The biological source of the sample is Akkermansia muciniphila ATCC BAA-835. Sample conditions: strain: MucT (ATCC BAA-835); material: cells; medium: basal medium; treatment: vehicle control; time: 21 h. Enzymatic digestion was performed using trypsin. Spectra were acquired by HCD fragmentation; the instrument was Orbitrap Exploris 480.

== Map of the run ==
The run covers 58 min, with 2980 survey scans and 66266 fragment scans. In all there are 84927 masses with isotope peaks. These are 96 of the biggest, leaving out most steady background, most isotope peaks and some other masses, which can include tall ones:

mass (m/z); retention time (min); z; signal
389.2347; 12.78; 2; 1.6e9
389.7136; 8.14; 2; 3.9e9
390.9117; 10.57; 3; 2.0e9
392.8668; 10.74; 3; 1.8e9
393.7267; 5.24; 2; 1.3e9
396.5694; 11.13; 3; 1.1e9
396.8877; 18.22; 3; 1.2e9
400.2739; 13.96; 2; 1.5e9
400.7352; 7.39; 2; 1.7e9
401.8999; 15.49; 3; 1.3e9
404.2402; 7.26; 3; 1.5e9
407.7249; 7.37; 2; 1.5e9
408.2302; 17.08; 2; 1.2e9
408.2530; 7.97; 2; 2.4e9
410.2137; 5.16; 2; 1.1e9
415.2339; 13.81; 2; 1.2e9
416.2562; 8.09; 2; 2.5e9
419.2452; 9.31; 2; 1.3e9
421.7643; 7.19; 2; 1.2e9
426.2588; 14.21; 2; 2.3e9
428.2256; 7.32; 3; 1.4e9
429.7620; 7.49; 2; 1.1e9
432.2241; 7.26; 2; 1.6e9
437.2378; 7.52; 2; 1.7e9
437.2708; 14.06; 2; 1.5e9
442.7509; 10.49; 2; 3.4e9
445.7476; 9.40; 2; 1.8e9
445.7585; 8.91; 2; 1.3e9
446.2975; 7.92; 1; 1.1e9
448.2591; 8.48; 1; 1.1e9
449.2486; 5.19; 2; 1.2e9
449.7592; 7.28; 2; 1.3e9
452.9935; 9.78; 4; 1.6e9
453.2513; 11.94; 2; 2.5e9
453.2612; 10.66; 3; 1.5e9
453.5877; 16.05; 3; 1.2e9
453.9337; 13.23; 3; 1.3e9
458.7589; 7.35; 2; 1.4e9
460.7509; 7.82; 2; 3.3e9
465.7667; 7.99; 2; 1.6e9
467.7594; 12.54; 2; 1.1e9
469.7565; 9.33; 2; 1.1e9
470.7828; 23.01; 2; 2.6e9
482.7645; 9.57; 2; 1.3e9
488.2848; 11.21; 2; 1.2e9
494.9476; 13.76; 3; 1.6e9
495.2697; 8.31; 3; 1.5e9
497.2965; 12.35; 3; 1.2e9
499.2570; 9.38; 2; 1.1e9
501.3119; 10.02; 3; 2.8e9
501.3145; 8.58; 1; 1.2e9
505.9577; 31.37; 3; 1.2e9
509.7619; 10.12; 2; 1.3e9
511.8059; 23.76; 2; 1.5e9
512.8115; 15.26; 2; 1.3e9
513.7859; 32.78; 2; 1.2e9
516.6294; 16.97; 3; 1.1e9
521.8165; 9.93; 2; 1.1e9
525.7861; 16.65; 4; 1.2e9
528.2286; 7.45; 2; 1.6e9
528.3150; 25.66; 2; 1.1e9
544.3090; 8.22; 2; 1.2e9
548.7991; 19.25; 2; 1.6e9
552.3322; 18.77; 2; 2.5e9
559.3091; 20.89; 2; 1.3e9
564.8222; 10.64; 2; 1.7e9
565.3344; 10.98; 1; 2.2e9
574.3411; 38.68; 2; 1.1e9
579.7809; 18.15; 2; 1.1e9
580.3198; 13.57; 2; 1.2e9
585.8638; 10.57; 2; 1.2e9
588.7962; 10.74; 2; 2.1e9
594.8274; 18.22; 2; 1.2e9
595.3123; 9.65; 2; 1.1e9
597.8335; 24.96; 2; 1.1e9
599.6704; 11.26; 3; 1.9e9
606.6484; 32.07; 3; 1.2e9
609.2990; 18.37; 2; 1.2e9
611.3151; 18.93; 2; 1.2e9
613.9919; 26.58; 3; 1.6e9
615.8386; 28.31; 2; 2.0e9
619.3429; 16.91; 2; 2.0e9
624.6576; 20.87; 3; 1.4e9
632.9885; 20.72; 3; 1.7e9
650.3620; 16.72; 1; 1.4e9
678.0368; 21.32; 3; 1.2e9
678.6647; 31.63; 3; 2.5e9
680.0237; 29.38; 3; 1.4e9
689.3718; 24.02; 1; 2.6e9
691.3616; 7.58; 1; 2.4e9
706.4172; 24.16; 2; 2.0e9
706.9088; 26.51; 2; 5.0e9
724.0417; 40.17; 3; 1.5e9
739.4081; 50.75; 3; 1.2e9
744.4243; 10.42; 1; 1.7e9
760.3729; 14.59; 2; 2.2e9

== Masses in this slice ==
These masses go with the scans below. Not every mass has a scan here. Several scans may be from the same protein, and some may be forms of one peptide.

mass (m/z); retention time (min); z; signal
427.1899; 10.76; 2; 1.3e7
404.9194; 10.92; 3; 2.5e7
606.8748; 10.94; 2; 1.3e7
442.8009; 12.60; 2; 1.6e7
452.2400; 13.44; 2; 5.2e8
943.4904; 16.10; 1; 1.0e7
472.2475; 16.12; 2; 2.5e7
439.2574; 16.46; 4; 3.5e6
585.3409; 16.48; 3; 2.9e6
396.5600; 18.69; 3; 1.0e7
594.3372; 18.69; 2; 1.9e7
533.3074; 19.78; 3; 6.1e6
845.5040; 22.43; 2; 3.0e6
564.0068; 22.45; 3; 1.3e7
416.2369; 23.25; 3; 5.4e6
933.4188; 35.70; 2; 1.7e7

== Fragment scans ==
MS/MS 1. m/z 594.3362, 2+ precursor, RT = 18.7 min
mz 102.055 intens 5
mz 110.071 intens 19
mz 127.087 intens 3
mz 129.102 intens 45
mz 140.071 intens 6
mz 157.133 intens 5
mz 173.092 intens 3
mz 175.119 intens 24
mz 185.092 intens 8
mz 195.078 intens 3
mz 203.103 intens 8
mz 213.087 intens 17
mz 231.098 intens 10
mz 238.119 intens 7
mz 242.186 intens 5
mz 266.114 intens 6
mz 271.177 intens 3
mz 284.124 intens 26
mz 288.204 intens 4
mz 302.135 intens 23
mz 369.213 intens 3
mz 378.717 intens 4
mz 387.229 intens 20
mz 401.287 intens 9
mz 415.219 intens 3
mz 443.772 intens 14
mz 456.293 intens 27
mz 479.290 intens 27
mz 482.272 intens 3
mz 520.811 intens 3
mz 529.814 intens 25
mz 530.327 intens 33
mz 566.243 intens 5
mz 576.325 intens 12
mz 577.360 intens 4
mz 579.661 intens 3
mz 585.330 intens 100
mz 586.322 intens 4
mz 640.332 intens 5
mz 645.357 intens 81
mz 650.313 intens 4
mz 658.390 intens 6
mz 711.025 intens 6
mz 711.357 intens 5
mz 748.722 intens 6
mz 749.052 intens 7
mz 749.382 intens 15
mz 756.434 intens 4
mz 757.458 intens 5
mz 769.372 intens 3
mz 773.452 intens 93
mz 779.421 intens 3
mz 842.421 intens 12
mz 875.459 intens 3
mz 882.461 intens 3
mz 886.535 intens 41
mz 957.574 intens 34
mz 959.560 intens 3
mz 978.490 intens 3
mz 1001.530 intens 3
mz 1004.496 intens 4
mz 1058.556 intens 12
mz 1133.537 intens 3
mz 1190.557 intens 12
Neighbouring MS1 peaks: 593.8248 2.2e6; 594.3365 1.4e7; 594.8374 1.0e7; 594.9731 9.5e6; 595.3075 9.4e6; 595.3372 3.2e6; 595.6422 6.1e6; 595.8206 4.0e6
Explained peaks: 102.055 a1, 173.092 internal TA, 175.119 y1, 203.103 a2, 213.087 b2-H2O, 231.098 b2, 242.186 internal LK, 271.177 y2-NH3, 284.124 b3-H2O, 288.204 y2, 302.135 b3, 378.717 y6-NH3 2+, 387.229 y6 2+, 401.287 y3, 415.219 b4, 443.772 y7 2+, 479.290 y8 2+, 520.811 y9-H2O 2+, 529.814 y9 2+, 530.327 y4, 585.330 parent-H2O 2+, 640.332 b6-H2O, 645.357 y5, 769.372 b7-H2O, 773.452 y6, 882.461 b8-H2O, 886.535 y7, 957.574 y8
Candidate: ETALKDEIIR (prob. 0.99)
Apparently also in the isolation window: VWYRQAAEEGHPLAR (3+, m/z 594.97): 456.293 y4, 779.421 y7, 1004.496 b8, 1133.537 b9, 1190.557 b10

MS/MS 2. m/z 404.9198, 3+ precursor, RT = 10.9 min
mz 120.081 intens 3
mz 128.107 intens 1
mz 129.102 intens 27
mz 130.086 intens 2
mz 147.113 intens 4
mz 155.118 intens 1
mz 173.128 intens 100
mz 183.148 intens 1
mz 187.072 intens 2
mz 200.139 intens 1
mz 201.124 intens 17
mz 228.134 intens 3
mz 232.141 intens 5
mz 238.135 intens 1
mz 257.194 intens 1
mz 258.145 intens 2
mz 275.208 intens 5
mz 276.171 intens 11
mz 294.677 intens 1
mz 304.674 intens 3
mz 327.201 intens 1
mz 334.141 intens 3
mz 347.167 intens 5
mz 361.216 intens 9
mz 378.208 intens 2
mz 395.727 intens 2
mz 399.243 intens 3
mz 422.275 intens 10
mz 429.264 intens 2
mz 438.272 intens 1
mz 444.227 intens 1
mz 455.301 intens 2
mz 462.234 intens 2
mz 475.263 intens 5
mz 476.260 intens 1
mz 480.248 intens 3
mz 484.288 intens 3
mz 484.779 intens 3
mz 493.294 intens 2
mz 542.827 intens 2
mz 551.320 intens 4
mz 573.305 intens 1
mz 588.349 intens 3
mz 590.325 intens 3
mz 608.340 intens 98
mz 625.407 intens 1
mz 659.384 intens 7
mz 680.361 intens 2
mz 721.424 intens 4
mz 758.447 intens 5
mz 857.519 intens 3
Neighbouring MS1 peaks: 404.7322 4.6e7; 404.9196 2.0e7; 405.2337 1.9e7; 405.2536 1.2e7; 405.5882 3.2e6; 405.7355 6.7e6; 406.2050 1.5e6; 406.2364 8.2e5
Explained peaks: 232.141 y2, 238.135 y4 2+, 294.677 y5 2+, 347.167 y3, 399.243 parent-NH3 3+, 429.264 y8 2+, 438.272 b4-NH3, 455.301 b4, 475.263 y4, 484.288 y9-H2O 2+, 484.779 y9-NH3 2+, 493.294 y9 2+, 542.827 y10 2+, 588.349 y5, 625.407 b6, 659.384 y6, 758.447 y7, 857.519 y8
Candidate: KVQVVALKDGR (prob. 0.90)
Apparently also in the isolation window: SLGEFKK (2+, m/z 404.73): 147.113 y1, 201.124 b2, 258.145 b3, 275.208 y2, 422.275 y3, 551.320 y4, 608.340 y5, 721.424 y6

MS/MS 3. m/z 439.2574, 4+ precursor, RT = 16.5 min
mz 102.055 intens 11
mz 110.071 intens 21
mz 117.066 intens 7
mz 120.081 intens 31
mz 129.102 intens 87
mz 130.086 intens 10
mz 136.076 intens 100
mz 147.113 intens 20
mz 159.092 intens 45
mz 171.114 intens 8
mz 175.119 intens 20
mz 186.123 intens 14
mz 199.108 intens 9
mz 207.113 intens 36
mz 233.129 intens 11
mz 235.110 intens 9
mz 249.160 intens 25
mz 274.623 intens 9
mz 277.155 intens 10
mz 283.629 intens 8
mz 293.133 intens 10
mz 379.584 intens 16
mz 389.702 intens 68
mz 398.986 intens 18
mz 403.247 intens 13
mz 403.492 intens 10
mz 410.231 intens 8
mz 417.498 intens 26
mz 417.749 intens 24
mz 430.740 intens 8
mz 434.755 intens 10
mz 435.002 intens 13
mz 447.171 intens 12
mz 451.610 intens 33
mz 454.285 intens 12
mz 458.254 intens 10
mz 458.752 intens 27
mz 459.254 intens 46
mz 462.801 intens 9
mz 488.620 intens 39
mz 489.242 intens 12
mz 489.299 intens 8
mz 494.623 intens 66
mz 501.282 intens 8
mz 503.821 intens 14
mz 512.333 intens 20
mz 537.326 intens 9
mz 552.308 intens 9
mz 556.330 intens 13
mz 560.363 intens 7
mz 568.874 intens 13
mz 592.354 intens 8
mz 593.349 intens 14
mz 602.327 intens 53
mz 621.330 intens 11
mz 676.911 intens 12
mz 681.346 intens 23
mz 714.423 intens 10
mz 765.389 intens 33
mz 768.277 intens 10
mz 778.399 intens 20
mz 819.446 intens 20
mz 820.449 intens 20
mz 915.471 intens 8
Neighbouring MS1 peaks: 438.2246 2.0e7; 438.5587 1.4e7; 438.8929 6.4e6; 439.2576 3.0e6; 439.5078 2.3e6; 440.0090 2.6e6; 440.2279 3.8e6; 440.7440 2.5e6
Explained peaks: 102.055 E immonium, 117.066 a2, 175.119 y1, 379.584 y9 3+, 403.247 y13 4+, 417.498 y14 4+, 417.749 y14 4+ isotope, 434.755 parent-H2O 4+, 435.002 parent-NH3 4+, 451.610 y11 3+, 454.285 y7-NH3 2+, 462.801 y7 2+, 494.623 y12 3+, 503.821 y8-NH3 2+, 512.333 y8 2+, 537.326 y13 3+, 556.330 y4, 560.363 y9-NH3 2+, 568.874 y9 2+, 676.911 y11 2+
Candidate: SGKESELVLRVPQRR (prob. 0.99)

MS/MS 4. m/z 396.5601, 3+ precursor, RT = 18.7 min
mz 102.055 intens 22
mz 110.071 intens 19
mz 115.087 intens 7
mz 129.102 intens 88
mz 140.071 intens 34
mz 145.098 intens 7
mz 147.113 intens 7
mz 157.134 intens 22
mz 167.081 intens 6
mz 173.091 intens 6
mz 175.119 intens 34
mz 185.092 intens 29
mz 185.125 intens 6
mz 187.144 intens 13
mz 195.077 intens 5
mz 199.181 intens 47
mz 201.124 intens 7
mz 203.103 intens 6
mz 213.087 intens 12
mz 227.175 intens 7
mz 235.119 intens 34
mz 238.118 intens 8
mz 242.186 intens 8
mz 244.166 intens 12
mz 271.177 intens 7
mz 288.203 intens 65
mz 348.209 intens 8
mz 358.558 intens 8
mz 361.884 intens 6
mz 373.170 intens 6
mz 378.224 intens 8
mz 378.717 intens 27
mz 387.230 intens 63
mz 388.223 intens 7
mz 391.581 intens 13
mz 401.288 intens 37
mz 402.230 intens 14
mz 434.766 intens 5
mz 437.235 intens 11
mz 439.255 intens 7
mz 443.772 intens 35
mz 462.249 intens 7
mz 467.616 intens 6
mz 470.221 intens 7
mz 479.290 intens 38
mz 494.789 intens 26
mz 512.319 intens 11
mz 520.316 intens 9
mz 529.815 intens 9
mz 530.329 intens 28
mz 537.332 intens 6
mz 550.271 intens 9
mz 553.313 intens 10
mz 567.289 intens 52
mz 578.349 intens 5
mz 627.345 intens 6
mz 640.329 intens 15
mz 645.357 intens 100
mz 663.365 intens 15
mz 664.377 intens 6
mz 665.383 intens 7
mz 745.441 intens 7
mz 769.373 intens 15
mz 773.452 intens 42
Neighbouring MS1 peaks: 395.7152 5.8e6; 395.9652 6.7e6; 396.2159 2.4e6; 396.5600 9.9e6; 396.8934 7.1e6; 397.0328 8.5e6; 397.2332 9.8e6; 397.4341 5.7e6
The same neutral mass as scan 1, at another charge and at about the same time. Shared peaks include that scan's y3, y4, y5, y6, y6 2+, y7 2+, y8 2+ and y9 2+.
Explained peaks: 102.055 a1, 145.098 internal TA-CO, 173.091 internal TA, 175.119 y1, 199.181 internal II-CO, 203.103 a2, 213.087 b2-H2O, 227.175 internal II, 242.186 internal LK, 271.177 y2-NH3, 288.203 y2, 373.170 internal KDE, 378.224 y6-H2O 2+, 378.717 y6-NH3 2+, 387.230 y6 2+, 401.288 y3, 434.766 y7-H2O 2+, 443.772 y7 2+, 479.290 y8 2+, 512.319 y4-H2O, 529.815 y9 2+, 530.329 y4, 627.345 y5-H2O, 640.329 b6-H2O, 645.357 y5, 769.373 b7-H2O, 773.452 y6
Candidate: ETALKDEIIR (prob. 0.99)

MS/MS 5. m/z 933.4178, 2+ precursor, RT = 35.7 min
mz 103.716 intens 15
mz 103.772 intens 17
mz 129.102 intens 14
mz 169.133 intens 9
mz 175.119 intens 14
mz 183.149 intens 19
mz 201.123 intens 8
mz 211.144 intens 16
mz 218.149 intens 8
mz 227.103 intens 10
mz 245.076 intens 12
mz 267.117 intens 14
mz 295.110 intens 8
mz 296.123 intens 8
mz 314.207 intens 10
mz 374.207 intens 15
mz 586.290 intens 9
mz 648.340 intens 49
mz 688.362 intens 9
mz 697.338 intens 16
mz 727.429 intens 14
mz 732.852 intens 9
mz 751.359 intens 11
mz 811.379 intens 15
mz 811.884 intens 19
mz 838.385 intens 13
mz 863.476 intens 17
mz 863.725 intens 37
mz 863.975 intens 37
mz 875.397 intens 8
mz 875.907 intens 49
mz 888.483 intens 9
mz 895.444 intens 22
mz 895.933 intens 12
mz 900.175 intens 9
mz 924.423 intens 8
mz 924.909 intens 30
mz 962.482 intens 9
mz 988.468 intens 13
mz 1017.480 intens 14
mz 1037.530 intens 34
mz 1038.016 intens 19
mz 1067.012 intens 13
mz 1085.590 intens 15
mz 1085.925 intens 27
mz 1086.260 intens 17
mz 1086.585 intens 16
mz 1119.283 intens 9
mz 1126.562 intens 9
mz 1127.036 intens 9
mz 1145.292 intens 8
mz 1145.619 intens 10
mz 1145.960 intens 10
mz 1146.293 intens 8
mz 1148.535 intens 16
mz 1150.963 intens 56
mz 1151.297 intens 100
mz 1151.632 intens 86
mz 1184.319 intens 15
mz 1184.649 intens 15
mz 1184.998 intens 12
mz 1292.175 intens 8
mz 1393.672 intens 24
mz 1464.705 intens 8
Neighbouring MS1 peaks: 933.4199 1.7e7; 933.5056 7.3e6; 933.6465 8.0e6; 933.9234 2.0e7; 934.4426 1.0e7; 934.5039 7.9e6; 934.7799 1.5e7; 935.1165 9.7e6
Explained peaks: 175.119 y1, 245.076 b2, 648.340 y4, 811.379 y13 2+, 811.884 y13 2+ isotope, 875.397 y6-NH3, 875.907 y14 2+, 924.423 parent-H2O 2+, 924.909 parent-NH3 2+, 988.468 y7-NH3
Candidate: DETGMNNVLEDWRMR (prob. 0.70)

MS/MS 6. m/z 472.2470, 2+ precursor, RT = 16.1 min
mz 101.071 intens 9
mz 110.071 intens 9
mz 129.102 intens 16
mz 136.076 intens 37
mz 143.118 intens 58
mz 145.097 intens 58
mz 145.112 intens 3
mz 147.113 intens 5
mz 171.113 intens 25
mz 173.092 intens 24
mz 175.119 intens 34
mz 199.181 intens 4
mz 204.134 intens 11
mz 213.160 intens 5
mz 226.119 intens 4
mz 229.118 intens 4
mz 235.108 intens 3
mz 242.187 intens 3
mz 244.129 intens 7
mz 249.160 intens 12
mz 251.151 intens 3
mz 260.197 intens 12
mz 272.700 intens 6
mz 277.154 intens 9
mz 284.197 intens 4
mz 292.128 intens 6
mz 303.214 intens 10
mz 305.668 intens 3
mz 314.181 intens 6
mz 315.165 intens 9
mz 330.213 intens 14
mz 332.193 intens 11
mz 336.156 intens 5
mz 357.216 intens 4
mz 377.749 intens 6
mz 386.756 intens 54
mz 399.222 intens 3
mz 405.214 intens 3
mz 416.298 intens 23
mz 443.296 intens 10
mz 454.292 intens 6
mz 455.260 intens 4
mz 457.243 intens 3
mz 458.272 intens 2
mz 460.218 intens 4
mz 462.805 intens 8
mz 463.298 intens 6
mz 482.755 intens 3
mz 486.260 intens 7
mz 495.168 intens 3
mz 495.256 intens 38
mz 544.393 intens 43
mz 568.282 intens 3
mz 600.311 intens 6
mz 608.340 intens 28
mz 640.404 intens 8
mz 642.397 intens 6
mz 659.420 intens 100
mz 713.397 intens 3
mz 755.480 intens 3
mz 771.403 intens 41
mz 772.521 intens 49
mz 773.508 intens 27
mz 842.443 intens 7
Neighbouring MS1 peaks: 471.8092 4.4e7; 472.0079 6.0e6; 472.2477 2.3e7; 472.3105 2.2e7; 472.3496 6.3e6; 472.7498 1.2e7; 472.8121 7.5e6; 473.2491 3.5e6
Explained peaks: 101.071 Q immonium, 129.102 y1-H2O, 136.076 Y immonium, 145.097 a2, 147.113 y1, 173.092 b2, 204.134 y2, 314.181 y3-H2O, 315.165 y3-NH3, 332.193 y3, 336.156 b3, 405.214 internal LYQ, 495.256 y4, 608.340 y5, 771.403 y6, 842.443 y7
Candidate: TAYLYQGK (prob. 0.99)
Apparently also in the isolation window: GLIDKLKR (2+, m/z 471.81): 171.113 b2, 175.119 y1, 284.197 b3, 303.214 y2, 399.222 b4, 416.298 y3, 544.393 y4, 640.404 b6, 659.420 y5

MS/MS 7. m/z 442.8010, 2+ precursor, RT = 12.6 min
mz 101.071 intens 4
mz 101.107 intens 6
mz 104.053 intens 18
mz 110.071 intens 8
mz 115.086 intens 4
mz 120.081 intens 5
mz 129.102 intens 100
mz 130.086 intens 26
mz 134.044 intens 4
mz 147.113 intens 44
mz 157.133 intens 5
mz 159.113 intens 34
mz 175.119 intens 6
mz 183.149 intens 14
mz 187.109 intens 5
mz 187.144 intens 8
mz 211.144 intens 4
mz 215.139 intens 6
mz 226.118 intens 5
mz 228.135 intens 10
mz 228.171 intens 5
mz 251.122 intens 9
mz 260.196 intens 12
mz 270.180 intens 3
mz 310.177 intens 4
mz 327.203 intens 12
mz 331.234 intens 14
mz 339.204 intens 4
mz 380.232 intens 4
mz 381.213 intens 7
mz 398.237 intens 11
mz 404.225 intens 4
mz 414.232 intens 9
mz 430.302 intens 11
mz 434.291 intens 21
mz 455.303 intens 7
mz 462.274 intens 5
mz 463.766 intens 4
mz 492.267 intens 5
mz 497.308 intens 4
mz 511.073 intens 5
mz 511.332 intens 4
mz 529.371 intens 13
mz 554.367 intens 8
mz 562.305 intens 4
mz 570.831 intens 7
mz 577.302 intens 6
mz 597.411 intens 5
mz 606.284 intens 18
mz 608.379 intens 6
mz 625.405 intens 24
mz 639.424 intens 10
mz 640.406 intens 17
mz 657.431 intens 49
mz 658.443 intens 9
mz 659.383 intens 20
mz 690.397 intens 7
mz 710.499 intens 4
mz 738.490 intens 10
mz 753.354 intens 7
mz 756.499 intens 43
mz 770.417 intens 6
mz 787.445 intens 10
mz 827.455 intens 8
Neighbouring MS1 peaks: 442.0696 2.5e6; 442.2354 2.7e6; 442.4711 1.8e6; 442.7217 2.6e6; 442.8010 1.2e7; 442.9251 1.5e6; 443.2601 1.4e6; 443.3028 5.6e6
Against scan 2, this peptide measures about 328.15 Da lighter. Recurring here: scan 2's b4 and b6. Moved by the same mass: that scan's y4 to 147.113 (y1 here), y5 to 260.196 (y2 here), y6 to 331.234 (y3 here), y7 to 430.302 (y4 here), y8 to 529.371 (y5 here).
Explained peaks: 101.071 Q immonium, 101.107 a1, 129.102 y1-H2O, 130.086 y1-NH3, 147.113 y1, 211.144 b2-NH3, 228.135 internal VQ, 228.171 b2, 260.196 y2, 270.180 internal VVA, 327.203 internal VQV, 331.234 y3, 339.204 b3-NH3, 398.237 internal QVVA, 430.302 y4, 434.291 parent-NH3 2+, 455.303 b4, 529.371 y5, 554.367 b5, 597.411 a6, 608.379 b6-NH3, 625.405 b6, 640.406 y6-NH3, 657.431 y6, 738.490 b7, 756.499 y7
Candidate: KVQVVALK (prob. 0.99)

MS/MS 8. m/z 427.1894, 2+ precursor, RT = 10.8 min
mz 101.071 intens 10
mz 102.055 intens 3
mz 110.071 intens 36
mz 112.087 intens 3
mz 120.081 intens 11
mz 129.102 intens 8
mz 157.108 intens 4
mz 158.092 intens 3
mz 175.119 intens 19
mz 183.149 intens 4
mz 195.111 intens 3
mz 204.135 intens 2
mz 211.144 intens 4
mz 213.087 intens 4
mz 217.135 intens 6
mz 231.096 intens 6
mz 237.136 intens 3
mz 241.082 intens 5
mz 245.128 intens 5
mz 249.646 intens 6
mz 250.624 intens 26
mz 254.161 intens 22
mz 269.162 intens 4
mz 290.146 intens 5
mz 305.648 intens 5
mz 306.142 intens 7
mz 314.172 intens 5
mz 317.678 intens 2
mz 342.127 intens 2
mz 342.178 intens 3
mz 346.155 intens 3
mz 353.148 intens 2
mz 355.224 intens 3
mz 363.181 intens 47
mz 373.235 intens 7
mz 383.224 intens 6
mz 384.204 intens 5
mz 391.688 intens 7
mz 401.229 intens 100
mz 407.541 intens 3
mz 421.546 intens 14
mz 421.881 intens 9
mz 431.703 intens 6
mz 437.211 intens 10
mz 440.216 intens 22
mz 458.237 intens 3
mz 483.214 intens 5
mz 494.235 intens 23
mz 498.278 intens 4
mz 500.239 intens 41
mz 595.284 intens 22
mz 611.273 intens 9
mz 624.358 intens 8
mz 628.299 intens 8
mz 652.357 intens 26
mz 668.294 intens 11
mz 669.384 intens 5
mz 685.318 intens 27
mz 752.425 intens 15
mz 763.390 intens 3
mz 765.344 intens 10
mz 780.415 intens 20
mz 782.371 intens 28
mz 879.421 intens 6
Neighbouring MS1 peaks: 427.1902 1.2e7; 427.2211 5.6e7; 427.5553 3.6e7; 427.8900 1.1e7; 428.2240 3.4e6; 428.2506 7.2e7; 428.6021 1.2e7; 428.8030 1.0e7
Explained peaks: 102.055 a1, 112.087 R-NH3 immonium, 120.081 F immonium, 157.108 y1-H2O, 158.092 y1-NH3, 175.119 y1, 231.096 a2, 241.082 b2-H2O, 290.146 y2, 342.127 b3-H2O, 437.211 y3, 494.235 y4, 595.284 y5
Candidate: EETGFDR (prob. 0.90)

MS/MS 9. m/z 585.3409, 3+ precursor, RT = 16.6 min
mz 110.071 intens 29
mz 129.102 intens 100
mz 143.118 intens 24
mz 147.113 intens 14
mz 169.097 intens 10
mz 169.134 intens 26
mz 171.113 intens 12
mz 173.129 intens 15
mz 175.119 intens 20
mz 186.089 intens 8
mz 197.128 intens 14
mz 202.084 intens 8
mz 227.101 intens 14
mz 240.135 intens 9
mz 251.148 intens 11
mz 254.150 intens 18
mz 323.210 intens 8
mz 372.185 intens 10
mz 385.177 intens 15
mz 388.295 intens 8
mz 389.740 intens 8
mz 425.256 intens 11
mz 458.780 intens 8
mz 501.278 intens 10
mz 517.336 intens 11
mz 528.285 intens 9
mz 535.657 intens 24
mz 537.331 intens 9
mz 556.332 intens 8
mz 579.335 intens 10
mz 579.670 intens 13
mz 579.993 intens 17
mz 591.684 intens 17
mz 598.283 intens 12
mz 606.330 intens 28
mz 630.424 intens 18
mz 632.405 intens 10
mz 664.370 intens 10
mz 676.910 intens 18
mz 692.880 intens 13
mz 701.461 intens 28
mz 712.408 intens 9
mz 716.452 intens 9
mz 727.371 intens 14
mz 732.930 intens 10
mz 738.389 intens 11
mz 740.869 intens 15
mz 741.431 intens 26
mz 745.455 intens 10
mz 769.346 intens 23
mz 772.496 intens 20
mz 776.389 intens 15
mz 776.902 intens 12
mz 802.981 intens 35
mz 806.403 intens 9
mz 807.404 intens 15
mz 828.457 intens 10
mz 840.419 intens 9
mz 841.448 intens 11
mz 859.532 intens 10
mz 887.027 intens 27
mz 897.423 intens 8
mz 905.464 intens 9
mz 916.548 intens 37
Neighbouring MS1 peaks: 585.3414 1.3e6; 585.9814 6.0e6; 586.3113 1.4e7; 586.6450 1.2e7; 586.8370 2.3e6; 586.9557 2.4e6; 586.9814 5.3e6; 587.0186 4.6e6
Same neutral mass as scan 3, at another charge and at about the same time. Recurring here: scan 3's y1, y4 and y11 2+.
Explained peaks: 175.119 y1, 556.332 y4, 579.335 parent-H2O 3+, 579.670 parent-H2O 3+ isotope, 676.910 y11 2+, 741.431 y12 2+
Candidate: SGKESELVLRVPQRR (prob. 0.90)

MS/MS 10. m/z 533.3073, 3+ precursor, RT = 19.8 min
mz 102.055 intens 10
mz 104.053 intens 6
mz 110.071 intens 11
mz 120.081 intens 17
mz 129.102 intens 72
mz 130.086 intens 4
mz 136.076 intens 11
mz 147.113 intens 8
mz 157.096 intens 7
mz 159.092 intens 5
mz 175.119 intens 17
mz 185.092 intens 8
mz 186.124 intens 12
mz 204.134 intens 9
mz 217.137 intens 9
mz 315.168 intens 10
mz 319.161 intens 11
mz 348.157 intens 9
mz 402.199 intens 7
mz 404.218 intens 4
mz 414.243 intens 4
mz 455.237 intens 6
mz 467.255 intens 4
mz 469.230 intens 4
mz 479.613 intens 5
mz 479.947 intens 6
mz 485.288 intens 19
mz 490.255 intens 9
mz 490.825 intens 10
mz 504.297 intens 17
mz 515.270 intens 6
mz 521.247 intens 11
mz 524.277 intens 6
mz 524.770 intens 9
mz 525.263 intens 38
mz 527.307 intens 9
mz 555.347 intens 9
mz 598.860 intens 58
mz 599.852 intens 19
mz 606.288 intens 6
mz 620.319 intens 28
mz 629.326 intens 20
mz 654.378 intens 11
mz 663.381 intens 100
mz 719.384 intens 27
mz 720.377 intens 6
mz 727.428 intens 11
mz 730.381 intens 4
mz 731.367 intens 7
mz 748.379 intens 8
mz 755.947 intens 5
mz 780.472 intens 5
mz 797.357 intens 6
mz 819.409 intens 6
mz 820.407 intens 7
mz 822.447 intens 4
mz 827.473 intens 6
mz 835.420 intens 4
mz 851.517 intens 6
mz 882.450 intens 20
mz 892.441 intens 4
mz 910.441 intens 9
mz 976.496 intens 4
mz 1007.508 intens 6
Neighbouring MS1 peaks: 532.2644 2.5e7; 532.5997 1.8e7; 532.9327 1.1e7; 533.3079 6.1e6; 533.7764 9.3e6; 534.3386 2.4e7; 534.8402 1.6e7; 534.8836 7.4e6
Compared with scan 3, the neutral mass is about 156.10 Da lighter. The peaks in common include scan 3's y1. Moved by the same mass, divided by the ion's charge: scan 3's y9 2+ to 490.825 (y8 2+ here), y11 2+ to 598.860 (y10 2+ here), y13 3+ to 485.288 (y12 3+ here).
Explained peaks: 102.055 E immonium, 175.119 y1, 315.168 internal GKE, 402.199 b4, 485.288 y12 3+, 490.825 y8 2+, 504.297 y13 3+, 527.307 parent-H2O 3+, 555.347 y9 2+, 598.860 y10 2+, 599.852 b11 2+, 654.378 y11-H2O 2+, 663.381 y11 2+, 727.428 y12 2+, 731.367 b7, 755.947 y13 2+
Candidate: SGKESELVLRVPQR (prob. 0.99)

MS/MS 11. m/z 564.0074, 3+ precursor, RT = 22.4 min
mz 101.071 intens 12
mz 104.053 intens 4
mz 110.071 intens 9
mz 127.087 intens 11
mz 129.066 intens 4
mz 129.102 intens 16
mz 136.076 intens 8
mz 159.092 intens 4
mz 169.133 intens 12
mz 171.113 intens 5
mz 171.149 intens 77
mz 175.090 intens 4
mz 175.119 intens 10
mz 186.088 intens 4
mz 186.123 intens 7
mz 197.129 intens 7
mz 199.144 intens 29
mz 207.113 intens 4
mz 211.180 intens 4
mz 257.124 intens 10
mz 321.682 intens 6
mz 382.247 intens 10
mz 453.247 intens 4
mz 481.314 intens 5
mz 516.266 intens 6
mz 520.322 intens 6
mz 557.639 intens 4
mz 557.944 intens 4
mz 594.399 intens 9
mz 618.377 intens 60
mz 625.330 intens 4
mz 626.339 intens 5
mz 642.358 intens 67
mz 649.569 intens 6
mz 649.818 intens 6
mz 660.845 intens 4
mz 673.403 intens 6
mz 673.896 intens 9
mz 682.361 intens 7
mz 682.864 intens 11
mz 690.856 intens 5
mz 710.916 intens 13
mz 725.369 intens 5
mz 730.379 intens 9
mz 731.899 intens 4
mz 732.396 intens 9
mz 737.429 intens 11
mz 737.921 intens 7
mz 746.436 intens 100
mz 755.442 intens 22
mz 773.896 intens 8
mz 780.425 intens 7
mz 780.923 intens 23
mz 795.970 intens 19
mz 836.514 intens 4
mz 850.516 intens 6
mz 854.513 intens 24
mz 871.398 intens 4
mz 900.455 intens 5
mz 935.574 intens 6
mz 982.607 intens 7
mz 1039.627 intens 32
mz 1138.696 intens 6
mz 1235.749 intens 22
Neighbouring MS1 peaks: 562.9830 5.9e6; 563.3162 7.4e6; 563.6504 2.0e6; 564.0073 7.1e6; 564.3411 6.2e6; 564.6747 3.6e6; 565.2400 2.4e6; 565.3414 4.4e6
Explained peaks: 101.071 Q immonium, 129.066 internal AG, 169.133 internal PV-CO, 171.113 internal VA, 171.149 a2, 175.119 y1, 186.088 internal GQ, 186.123 internal GK, 197.129 internal PV, 199.144 b2, 257.124 internal AGQ, 321.682 y5 2+, 382.247 internal PVGK, 481.314 internal PVGKV, 520.322 y9 2+, 594.399 internal PVGKVI, 618.377 y11 2+, 625.330 y5-NH3, 642.358 y5, 673.403 y12-H2O 2+, 673.896 y12-NH3 2+, 710.916 y13 2+, 737.429 y6-H2O, 737.921 y14-NH3 2+, 746.436 y14 2+, 755.442 y6, 795.970 y15 2+, 854.513 y7, 935.574 b10, 982.607 y8, 1039.627 y9, 1138.696 y10, 1235.749 y11
Candidate: VVAGQPVGKVIPLQER (prob. 0.99)

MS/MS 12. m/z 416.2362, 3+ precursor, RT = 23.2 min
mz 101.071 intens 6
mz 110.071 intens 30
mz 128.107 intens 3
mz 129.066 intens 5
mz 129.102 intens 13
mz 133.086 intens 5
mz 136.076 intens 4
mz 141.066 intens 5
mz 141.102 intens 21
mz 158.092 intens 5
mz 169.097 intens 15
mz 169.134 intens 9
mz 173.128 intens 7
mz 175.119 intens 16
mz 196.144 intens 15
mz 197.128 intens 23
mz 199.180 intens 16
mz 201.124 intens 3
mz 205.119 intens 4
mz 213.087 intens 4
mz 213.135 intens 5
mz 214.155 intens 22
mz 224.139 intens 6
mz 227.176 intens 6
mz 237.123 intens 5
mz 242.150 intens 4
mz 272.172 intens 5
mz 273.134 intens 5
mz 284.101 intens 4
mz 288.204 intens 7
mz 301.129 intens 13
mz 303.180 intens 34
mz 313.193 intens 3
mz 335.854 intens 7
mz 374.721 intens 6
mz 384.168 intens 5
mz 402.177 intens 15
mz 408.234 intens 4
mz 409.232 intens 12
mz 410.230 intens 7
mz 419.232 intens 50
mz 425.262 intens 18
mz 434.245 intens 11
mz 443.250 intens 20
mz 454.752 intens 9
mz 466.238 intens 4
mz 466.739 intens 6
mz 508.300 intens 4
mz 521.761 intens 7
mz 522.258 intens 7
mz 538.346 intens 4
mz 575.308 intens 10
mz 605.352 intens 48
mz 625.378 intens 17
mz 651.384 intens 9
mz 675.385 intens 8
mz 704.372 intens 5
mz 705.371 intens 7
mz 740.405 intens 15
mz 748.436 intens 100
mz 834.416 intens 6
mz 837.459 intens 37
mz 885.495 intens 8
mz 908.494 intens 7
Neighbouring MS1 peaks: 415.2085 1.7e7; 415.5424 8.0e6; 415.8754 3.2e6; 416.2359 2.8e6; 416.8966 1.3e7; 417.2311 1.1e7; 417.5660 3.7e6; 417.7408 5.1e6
Explained peaks: 101.071 a1, 110.071 H immonium, 158.092 y1-NH3, 175.119 y1, 213.135 y3 2+, 214.155 a2, 224.139 b2-H2O, 242.150 b2, 288.204 y2, 313.193 y5 2+, 335.854 y9 3+, 408.234 y3-NH3, 410.230 parent-H2O 3+, 419.232 y7 2+, 425.262 y3, 454.752 y8 2+, 538.346 y4, 625.378 y5, 740.405 y6, 837.459 y7, 908.494 y8
Candidate: QLPAPDSIHIR (prob. 0.99)

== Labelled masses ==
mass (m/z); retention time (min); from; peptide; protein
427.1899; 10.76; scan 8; EETGFDR; Uncharacterized protein (B2URL4)
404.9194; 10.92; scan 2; KVQVVALKDGR; Efflux transporter, RND family, MFP subunit (B2UNN6)
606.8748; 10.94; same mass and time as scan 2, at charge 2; KVQVVALKDGR; Efflux transporter, RND family, MFP subunit (B2UNN6)
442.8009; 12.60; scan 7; KVQVVALK; Efflux transporter, RND family, MFP subunit (B2UNN6)
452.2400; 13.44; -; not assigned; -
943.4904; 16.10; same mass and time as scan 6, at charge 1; TAYLYQGK; Uncharacterized protein (B2URL4)
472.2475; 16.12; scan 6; TAYLYQGK; Uncharacterized protein (B2URL4)
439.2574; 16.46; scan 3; SGKESELVLRVPQRR; Efflux transporter, RND family, MFP subunit (B2UNN6)
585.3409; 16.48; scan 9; SGKESELVLRVPQRR; Efflux transporter, RND family, MFP subunit (B2UNN6)
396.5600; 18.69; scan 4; ETALKDEIIR; Uncharacterized protein (B2URL4)
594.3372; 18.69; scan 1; ETALKDEIIR; Uncharacterized protein (B2URL4)
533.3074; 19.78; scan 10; SGKESELVLRVPQR; Efflux transporter, RND family, MFP subunit (B2UNN6)
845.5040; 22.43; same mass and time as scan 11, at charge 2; VVAGQPVGKVIPLQER; Efflux transporter, RND family, MFP subunit (B2UNN6)
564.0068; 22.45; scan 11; VVAGQPVGKVIPLQER; Efflux transporter, RND family, MFP subunit (B2UNN6)
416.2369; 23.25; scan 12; QLPAPDSIHIR; Uncharacterized protein (B2URL4)
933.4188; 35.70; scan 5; DETGMNNVLEDWRMR (uncertain); Thioredoxin domain-containing protein (B2UM11), if the peptide is right

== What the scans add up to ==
- Scans 1, 4, 6, 8 and 12: 4 peptides of Uncharacterized protein (Amuc_1274, B2URL4). These scans cover residues 22-39, 179-188 and 280-287 of its 303 residues.
- Scans 2, 3, 7, 9, 10 and 11: 5 peptides of Efflux transporter, RND family, MFP subunit (Amuc_1939, B2UNN6). These scans cover residues 151-165, 209-224 and 344-354 of its 370 residues.